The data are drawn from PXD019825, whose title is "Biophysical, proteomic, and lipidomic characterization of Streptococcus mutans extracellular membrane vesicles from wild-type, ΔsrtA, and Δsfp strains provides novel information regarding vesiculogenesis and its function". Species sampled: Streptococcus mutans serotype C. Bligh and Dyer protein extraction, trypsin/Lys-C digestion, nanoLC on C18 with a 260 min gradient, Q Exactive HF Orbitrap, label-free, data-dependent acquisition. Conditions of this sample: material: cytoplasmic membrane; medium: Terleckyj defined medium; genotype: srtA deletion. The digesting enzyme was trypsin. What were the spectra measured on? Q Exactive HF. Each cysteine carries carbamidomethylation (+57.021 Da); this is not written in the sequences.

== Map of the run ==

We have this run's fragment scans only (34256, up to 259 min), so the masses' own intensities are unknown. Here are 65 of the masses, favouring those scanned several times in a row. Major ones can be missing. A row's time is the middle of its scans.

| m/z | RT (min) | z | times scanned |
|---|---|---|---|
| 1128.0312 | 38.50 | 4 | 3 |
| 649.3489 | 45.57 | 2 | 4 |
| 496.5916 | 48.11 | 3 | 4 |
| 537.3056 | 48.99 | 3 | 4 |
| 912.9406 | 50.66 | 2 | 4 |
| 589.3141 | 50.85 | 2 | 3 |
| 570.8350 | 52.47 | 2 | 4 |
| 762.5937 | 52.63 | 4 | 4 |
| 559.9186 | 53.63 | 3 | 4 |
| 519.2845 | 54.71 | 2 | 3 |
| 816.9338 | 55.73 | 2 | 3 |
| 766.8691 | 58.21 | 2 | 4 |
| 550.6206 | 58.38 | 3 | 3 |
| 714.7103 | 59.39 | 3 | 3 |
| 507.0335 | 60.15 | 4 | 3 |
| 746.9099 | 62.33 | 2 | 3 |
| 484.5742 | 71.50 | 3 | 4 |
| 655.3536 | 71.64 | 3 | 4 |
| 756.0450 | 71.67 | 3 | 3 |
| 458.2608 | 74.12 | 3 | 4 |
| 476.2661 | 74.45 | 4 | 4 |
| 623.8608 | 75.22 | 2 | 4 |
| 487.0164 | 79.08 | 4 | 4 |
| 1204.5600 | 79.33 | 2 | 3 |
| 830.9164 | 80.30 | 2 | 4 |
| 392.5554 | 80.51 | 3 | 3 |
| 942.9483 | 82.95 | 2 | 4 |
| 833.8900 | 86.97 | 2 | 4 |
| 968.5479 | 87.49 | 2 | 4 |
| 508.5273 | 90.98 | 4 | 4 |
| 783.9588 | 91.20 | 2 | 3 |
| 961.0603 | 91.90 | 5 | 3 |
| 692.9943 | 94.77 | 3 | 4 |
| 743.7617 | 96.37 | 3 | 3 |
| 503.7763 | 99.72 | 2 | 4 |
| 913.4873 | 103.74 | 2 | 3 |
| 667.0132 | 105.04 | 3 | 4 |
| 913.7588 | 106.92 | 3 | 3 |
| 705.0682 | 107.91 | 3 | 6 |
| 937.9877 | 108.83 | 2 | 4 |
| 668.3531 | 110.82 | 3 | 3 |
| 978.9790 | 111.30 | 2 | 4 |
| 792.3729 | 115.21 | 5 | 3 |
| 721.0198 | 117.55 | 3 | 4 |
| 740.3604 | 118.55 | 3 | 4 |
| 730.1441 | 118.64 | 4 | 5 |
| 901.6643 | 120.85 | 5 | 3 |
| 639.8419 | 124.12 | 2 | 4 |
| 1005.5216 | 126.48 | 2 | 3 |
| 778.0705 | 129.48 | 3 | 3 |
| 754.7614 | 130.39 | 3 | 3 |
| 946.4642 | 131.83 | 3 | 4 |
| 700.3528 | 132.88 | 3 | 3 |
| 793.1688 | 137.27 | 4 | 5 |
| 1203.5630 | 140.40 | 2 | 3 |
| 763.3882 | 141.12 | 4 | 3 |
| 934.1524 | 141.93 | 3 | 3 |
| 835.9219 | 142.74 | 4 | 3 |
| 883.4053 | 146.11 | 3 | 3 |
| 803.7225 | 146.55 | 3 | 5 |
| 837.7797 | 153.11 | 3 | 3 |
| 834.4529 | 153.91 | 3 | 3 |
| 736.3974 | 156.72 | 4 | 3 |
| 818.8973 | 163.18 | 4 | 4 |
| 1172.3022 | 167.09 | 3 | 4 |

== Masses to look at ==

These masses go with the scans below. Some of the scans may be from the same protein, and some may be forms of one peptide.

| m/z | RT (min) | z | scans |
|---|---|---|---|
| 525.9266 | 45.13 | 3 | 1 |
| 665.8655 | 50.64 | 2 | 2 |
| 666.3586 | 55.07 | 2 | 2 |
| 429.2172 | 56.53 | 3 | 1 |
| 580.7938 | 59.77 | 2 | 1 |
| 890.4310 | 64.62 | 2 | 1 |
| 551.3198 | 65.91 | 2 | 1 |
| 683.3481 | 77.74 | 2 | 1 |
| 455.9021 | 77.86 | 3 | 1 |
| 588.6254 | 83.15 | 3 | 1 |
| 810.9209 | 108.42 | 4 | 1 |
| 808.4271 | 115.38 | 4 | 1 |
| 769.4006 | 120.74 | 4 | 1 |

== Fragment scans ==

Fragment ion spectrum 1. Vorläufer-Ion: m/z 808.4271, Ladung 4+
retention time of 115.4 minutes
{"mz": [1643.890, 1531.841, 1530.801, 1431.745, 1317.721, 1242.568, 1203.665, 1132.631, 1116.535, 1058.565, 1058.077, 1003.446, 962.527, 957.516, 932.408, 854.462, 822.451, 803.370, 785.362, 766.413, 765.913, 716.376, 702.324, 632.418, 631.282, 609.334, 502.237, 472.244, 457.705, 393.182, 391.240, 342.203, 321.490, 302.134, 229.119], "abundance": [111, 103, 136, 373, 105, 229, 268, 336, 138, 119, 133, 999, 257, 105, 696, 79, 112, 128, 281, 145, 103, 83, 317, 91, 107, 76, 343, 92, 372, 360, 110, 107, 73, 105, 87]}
Peak assignments: b9 1003.446; b8 932.408; y13 1431.745; b8-H2O²⁺ 457.705; b7-H2O²⁺ 393.182; b4 502.237; y10 1132.631; b6 702.324; b7-H2O 785.362; y11 1203.665; y8 962.527; b12-H2O 1242.568; y14²⁺ iso1 766.413; b10 1116.535; y14 1530.801; y20²⁺ 1058.077; b7 803.370; y9-NH3 1058.565; y15²⁺ 822.451; y15 1643.890; y3 391.240; b5 631.282; EAT internal 302.134; y12 1317.721; y14²⁺ 765.913; y5 632.418; DI internal 229.119; y13²⁺ 716.376
Plausible peptides:
1. RMVDEATEALGSVDILVNNAGITNDKLMLK, 99%
From: 3-oxoacyl-[acyl-carrier-protein] reductase (fabG, A0AAX1K2C8)

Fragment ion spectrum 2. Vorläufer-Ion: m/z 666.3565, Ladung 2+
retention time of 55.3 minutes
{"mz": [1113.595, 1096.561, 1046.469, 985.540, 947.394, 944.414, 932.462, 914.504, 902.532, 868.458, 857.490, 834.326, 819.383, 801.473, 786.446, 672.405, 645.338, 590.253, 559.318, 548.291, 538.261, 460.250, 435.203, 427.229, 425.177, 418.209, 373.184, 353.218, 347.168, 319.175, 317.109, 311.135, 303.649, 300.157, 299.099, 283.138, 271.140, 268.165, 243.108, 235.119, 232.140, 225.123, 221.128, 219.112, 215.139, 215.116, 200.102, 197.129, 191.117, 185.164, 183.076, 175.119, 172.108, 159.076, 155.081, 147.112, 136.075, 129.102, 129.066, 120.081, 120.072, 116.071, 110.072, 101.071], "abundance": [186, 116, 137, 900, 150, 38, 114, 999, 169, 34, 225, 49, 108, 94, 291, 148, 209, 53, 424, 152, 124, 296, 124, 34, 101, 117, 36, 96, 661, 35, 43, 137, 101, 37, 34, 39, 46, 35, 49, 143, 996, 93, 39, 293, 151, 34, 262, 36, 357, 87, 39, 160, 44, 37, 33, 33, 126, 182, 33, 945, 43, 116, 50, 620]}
Peak assignments: y9 914.504; y2 232.140; imm. F 120.081; b10 985.540; b3 347.168; imm. Q 101.071; y5 559.318; a2 191.117; y4 460.250; b2 219.112; y7 786.446; AQ internal 200.102; y8 857.490; y11 1113.595; y1 175.119; y6 672.405; b4 418.209; GAN internal 243.108; AQA internal 271.140; AQ-CO internal 172.108; a3 319.175; y2-NH3 215.116; AG internal 129.066
Plausible peptides:
1. FAQAGANIVLN[Deamidated]GR, 98%
From: 3-oxoacyl-[acyl-carrier-protein] reductase (fabG, A0AAX1K2C8)

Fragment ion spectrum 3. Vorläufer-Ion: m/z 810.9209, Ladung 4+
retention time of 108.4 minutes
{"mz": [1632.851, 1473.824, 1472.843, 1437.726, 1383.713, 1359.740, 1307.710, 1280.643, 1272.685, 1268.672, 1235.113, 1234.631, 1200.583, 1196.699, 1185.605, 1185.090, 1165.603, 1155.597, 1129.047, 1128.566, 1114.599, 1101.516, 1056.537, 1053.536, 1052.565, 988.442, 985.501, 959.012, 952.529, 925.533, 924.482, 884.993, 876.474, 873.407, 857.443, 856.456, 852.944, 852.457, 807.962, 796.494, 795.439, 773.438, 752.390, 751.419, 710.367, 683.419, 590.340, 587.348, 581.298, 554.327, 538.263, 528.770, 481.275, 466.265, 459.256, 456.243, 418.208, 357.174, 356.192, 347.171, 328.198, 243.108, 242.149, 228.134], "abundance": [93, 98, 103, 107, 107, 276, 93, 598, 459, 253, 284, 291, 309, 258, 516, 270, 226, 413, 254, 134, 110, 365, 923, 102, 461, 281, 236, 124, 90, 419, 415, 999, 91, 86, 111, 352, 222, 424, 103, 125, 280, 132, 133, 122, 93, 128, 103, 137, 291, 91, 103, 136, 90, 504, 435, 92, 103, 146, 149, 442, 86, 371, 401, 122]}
Peak assignments: y9 1056.537; y4 466.265; b3 347.171; y10 1155.597; GAN internal 243.108; y7 856.456; y22²⁺ 1234.631; y5 581.298; y21²⁺ 1185.090; y11 1268.672; y8 985.501; GANI internal 356.192; QDL internal 357.174; y9²⁺ 528.770; b22²⁺ 1128.566; y12 1383.713; b4 418.208; QDLV internal 456.243
Plausible peptides:
1. FAQAGANIVLN[Deamidated]GRSEISQDLVAEFKDYGVK, 75%
2. FAQAGANIVLNGRSEISQ[Deamidated]DLVAEFKDYGVK, 5%
The peaks do not settle the modification site.
From: 3-oxoacyl-[acyl-carrier-protein] reductase (fabG, A0AAX1K2C8), if the peptide is right

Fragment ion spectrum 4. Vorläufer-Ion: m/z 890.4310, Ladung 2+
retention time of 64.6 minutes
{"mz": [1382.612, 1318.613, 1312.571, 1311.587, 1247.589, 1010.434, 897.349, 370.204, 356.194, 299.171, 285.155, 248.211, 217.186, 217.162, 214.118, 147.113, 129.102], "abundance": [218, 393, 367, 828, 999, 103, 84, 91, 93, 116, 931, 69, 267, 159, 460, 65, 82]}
Peak assignments: y11-CH4SO 1247.589; b3 285.155; y11 1311.587; b2 214.118; y12-CH4SO 1318.613; y12 1382.612; NAI internal 299.171; y8 1010.434; NAIA internal 370.204; y7 897.349
Plausible peptides:
1. VNAIAPGFIE[Methyl]SDM[Oxidation]TER, 15%
2. VNAIAPGFIESDM[Oxidation]TE[Methyl]R, 15%
3. VNAIAPGFIESD[Methyl]M[Oxidation]TER, 10%
The peaks do not settle the modification site.
From: 3-oxoacyl-[acyl-carrier-protein] reductase (fabG, A0AAX1K2C8), if the peptide is right

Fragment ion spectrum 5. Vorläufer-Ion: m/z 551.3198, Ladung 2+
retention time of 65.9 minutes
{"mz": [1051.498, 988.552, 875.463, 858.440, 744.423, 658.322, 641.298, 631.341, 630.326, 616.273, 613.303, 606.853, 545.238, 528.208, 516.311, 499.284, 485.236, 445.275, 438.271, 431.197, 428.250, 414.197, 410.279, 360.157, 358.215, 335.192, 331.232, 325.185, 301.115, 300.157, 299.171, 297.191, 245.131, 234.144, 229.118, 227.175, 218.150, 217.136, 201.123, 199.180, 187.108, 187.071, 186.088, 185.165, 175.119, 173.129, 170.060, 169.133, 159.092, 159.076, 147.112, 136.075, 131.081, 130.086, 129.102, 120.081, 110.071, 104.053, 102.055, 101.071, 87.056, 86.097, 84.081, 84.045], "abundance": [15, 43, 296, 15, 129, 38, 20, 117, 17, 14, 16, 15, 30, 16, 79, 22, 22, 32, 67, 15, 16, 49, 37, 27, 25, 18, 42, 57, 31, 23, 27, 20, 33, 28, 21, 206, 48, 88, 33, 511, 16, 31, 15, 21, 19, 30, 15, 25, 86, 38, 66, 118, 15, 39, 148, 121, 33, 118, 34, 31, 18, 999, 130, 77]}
Peak assignments: imm. L/I 86.097; a2 199.180; y8 875.463; b2 227.175; y1-H2O 129.102; imm. K-NH3 84.081; y7 744.423; imm. M 104.053; y6 631.341; IM-CO internal 217.136; y5 516.311; y1 147.112; LDAN internal 414.197; y2 218.150; y9 988.552; y3 331.232; y1-NH3 130.086; DA-CO internal 159.076; IM internal 245.131; y2-NH3 201.123; y4 445.275; DA internal 187.071; DAN internal 301.115; MLD internal 360.157; ANL internal 299.171; b3 358.215; LDA internal 300.157; y5-NH3 499.284; LD internal 229.118; imm. N 87.056; y4-NH3 428.250; MLDA internal 431.197; y8-NH3 858.440; AN internal 186.088
Plausible peptides:
1. IIMLDANLAK, 99%
From: ABC transporter permease (IGS65_003815, A0AAX1K4F8)

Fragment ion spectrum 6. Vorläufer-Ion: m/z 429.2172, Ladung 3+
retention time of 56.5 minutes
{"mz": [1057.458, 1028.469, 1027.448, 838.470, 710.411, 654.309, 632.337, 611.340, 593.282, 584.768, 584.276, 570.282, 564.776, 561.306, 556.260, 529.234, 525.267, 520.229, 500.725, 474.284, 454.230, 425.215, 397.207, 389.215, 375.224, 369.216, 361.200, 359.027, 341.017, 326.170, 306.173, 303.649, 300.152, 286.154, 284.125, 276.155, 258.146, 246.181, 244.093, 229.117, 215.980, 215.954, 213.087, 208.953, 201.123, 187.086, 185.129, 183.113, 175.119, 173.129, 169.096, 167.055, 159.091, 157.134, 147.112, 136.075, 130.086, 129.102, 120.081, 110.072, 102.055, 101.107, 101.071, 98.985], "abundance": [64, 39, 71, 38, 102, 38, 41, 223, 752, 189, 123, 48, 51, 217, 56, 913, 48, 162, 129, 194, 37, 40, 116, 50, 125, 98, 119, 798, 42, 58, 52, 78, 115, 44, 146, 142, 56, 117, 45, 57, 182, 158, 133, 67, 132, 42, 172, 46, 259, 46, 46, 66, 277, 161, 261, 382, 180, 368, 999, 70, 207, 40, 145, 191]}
Peak assignments: y1-H2O 129.102; imm. W 159.091; y1 147.112; y4 561.306; imm. E 102.055; y1-NH3 130.086; b3 284.125; imm. Q 101.071; y2 276.155; y3 375.224; b4 397.207; y2-H2O 258.146; b5 525.267; b2 169.096; y5 632.337; imm. K 101.107; b6 654.309
Plausible peptides:
1. APDIQEAWVEK, 99%
From: ABC transporter permease (IGS65_003815, A0AAX1K4F8)

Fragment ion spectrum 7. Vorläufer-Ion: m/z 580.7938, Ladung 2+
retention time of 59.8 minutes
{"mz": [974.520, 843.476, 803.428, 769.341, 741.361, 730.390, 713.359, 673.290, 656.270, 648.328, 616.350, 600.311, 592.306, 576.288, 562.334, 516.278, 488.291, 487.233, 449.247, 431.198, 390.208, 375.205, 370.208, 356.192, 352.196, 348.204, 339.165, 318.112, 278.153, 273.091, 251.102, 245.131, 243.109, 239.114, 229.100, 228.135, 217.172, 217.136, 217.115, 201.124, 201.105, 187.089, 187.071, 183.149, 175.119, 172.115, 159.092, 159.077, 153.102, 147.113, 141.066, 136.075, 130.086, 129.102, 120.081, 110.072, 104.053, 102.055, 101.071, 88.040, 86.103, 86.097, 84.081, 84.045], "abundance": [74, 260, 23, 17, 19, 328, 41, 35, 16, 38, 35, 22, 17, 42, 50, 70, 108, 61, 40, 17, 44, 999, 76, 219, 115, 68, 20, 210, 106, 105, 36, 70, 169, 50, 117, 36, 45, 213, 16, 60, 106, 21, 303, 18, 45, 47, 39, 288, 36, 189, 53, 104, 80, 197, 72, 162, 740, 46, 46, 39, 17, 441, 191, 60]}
Peak assignments: y3 375.205; imm. M 104.053; imm. L/I 86.097; y6 730.390; b2 187.071; a2 159.077; y7 843.476; LNQ internal 356.192; ML-CO internal 217.136; b3 318.112; y1-H2O 129.102; imm. K-NH3 84.081; y1 147.113; NQ internal 243.109; PM internal 229.100; y4 488.291; y2 278.153; PM-CO internal 201.105; y1-NH3 130.086; y8 974.520; ML internal 245.131; MLNQ internal 487.233; imm. Q-NH3 84.045; imm. Q 101.071; y6-NH3 713.359; a1 88.040; LN internal 228.135; y5 616.350; b6 673.290; b4 431.198; b6-NH3 656.270
Plausible peptides:
1. DAMLNQIPMK, 99%
From: 3-oxoacyl-[acyl-carrier-protein] reductase (fabG, A0AAX1K2C8)

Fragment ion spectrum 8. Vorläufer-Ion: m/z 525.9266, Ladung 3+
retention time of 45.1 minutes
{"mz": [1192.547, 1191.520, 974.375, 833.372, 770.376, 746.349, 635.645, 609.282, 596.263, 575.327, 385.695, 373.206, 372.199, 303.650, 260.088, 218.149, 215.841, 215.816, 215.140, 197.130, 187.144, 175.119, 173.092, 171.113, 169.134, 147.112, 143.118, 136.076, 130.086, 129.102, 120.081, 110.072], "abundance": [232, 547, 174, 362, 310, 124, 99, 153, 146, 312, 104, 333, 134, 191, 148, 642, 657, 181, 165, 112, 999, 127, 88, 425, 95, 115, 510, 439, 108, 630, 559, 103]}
Peak assignments: TI-CO internal 187.144; y2 218.149; y1-H2O 129.102; imm. F 120.081; y11 1191.520; a2 143.118; b2 171.113; y7 833.372; ATIS internal 373.206; TI internal 215.140; y5 609.282; SGD internal 260.088; y11²⁺ 596.263; y6 746.349; y1 147.112; y1-NH3 130.086; imm. H 110.072; AT internal 173.092
Plausible peptides:
1. VATISGDVSHFEDAK, 99%
From: 3-oxoacyl-[acyl-carrier-protein] reductase (fabG, A0AAX1K2C8)

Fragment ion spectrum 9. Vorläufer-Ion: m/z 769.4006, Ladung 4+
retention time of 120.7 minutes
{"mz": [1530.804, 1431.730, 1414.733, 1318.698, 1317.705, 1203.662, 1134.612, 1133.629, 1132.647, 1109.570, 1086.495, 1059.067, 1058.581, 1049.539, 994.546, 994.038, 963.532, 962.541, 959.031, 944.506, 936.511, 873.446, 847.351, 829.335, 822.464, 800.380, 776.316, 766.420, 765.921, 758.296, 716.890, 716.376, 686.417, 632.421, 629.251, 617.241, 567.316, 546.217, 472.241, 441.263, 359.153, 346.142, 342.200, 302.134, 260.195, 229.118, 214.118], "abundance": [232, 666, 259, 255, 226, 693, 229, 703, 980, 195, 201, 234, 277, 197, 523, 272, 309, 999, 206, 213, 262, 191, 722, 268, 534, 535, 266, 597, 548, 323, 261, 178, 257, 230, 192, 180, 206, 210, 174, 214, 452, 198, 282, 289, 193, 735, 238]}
Relative to scan 1, this peptide measures about 156.11 Da lighter. Recurring here: that scan's y8, y10, y11, y12, y13²⁺, y14, y14²⁺ and y15²⁺. Moved by the same mass: scan 1's b6 to 546.217 (b5 here), b8 to 776.316 (b7 here), b9 to 847.351 (b8 here).
Peak assignments: y8 962.541; y10 1132.647; DI internal 229.118; b8 847.351; y11 1203.662; y14²⁺ iso1 766.420; y14²⁺ 765.921; y15²⁺ 822.464; GSVD internal 359.153; b7-H2O 758.296; EAT internal 302.134; DIL internal 342.200; y9-NH3 1058.581; b8-H2O 829.335; b7 776.316; y17²⁺ 936.511; y13-NH3 1414.733; y12 iso1 1318.698; VN internal 214.118; y14 1530.804; y5 632.421; y12 1317.705; y8-H2O 944.506; b5 546.217; b11-H2O 1086.495; b3 346.142; y2 260.195; b6-H2O 629.251; y13²⁺ 716.376
Plausible peptides:
1. MVDEATEALGSVDILVNNAGITNDKLMLK, 99%
From: 3-oxoacyl-[acyl-carrier-protein] reductase (fabG, A0AAX1K2C8)

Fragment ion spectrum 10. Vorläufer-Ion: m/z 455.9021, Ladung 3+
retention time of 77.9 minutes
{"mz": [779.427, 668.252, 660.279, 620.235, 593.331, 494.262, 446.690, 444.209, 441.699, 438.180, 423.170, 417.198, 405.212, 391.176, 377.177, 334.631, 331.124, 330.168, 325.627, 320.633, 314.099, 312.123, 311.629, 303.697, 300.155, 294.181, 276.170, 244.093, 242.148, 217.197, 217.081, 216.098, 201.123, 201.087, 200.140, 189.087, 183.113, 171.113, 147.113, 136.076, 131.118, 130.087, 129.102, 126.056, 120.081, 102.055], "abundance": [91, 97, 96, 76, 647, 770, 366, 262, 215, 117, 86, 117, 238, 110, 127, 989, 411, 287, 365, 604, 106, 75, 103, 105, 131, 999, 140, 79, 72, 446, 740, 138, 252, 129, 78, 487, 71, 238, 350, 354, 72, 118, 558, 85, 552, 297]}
Peak assignments: y2 294.181; y4 494.262; b2 217.081; y5 593.331; y1-H2O 129.102; imm. F 120.081; a2 189.087; SQD internal 331.124; y1 147.113; imm. E 102.055; b3 330.168; ISQD internal 444.209; IS internal 201.123; VA internal 171.113; y3-H2O 405.212; y2-H2O 276.170; SQ internal 216.098; VAE internal 300.155; AE internal 201.087; y1-NH3 130.087; b4 417.198; b6 660.279; QD internal 244.093; IS-H2O internal 183.113
Plausible peptides:
1. SEISQDLVAEFK, 99%
From: 3-oxoacyl-[acyl-carrier-protein] reductase (fabG, A0AAX1K2C8)

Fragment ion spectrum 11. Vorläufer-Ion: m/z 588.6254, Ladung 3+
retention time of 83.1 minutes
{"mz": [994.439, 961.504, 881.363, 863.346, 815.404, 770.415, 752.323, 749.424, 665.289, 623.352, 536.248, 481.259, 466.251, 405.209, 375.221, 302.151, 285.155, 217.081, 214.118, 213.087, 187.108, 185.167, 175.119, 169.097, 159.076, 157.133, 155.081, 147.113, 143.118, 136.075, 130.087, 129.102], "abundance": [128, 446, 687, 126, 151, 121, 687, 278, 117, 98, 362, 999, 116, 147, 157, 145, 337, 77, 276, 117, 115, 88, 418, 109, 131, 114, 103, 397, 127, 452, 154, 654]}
Peak assignments: none made
Plausible peptides: unknown

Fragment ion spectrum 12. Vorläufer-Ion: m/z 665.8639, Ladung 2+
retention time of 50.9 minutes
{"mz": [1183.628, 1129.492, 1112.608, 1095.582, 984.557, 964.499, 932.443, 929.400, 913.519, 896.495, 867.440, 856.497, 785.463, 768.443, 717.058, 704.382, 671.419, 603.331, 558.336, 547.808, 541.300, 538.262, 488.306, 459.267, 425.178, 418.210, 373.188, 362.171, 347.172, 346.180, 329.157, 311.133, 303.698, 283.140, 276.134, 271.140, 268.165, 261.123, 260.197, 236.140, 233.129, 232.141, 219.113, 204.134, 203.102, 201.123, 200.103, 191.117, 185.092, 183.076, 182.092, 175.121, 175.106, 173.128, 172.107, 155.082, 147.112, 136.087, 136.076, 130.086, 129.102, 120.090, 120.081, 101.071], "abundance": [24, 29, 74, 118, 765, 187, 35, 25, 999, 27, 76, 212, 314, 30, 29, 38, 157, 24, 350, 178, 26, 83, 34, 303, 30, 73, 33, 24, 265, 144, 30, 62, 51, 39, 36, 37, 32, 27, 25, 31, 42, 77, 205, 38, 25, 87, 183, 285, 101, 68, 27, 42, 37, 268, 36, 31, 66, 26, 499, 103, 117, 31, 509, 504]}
Relative to scan 2, the neutral mass is about 0.99 Da lighter. The peaks in common include scan 2's b2, b3, b4, y1 and y2. Moved by the same mass: that scan's y4 to 459.267, y5 to 558.336, y6 to 671.419, y7 to 785.463, y8 to 856.497.
Peak assignments: y9 913.519; y10 984.557; imm. F 120.081; imm. Q 101.071; y5 558.336; y7 785.463; y4 459.267; a2 191.117; b3 347.172; y8 856.497; b2 219.113; AQ internal 200.103; y6 671.419; y3 346.180; y11-NH3 1095.582; y2 232.141; y11 1112.608; b4 418.210; y1 175.121; AQA internal 271.140; AQ-CO internal 172.107; y7-NH3 768.443; b3-H2O 329.157; y9-NH3 896.495
Plausible peptides:
1. FAQAGANIVLNGR, 99%
From: 3-oxoacyl-[acyl-carrier-protein] reductase (fabG, A0AAX1K2C8)

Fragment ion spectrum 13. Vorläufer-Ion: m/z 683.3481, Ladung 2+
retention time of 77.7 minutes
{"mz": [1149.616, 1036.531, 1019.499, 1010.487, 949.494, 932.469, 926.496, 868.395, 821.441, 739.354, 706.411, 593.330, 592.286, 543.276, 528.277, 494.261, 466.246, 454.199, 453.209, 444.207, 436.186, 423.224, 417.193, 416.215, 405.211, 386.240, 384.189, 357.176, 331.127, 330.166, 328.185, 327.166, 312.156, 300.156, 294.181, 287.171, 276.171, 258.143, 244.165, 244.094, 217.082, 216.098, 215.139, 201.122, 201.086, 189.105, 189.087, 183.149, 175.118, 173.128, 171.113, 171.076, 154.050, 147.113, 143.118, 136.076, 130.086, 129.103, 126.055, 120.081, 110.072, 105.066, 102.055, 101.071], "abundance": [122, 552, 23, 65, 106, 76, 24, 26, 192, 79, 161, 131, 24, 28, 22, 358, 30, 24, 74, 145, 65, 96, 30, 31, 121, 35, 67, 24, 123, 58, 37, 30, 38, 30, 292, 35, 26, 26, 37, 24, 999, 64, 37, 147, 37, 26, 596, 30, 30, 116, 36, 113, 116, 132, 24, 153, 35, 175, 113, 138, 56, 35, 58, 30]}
Same neutral mass as scan 10, in a different charge state and at about the same time. The peaks in common include that scan's b2, b3, b4, y1, y2, y4 and y5.
Peak assignments: b2 217.082; a2 189.087; y9 1036.531; y4 494.261; y2 294.181; y7 821.441; y1-H2O 129.103; y6 706.411; IS internal 201.122; ISQD internal 444.207; imm. F 120.081; y1 147.113; y5 593.330; SQD internal 331.127; y10 1149.616; y3-H2O 405.211; IS-CO internal 173.128; y8 949.494; y3 423.224; y8-NH3 932.469; SQ internal 216.098; imm. E 102.055; b3 330.166; b3-H2O 312.156; DLV internal 328.185; AE internal 201.086; VA internal 171.113; y1-NH3 130.086; imm. Q 101.071; VAE internal 300.156; y8-H2O²⁺ 466.246; b4 417.193; y2-H2O 276.171; VA-CO internal 143.118; QD internal 244.094; QDL internal 357.176; y9-NH3 1019.499
Plausible peptides:
1. SEISQDLVAEFK, 99%
From: 3-oxoacyl-[acyl-carrier-protein] reductase (fabG, A0AAX1K2C8)

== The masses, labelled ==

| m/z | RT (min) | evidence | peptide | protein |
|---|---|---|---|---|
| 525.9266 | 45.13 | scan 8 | VATISGDVSHFEDAK | fabG |
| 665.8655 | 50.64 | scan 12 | FAQAGANIVLNGR | fabG |
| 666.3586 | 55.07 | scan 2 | FAQAGANIVLN[Deamidated]GR | fabG |
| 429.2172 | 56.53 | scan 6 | APDIQEAWVEK | ABC transporter permease (A0AAX1K4F8) |
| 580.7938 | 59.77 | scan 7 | DAMLNQIPMK | fabG |
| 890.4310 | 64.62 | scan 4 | VNAIAPGFIE[Methyl]SDM[Oxidation]TER (only a guess) | fabG, if the peptide is right |
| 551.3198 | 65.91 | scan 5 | IIMLDANLAK | ABC transporter permease (A0AAX1K4F8) |
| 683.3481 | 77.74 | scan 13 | SEISQDLVAEFK | fabG |
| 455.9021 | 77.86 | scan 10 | SEISQDLVAEFK | fabG |
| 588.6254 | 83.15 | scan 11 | unlabelled | - |
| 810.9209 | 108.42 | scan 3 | FAQAGANIVLN[Deamidated]GRSEISQDLVAEFKDYGVK (uncertain) | fabG, if the peptide is right |
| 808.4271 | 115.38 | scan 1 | RMVDEATEALGSVDILVNNAGITNDKLMLK | fabG |
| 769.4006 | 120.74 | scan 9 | MVDEATEALGSVDILVNNAGITNDKLMLK | fabG |

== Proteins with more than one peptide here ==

- Scans 1, 2, 7, 8, 9, 10, 12 and 13: 6 peptides of 3-oxoacyl-[acyl-carrier-protein] reductase (fabG, A0AAX1K2C8). These scans cover residues 25-49, 55-99 and 200-209 of its 244 residues. Scans 3 and 4 may belong here too.
- Scans 5 and 6: 2 peptides of ABC transporter permease (IGS65_003815, A0AAX1K4F8). These scans cover residues 86-96 and 161-170 of its 414 residues.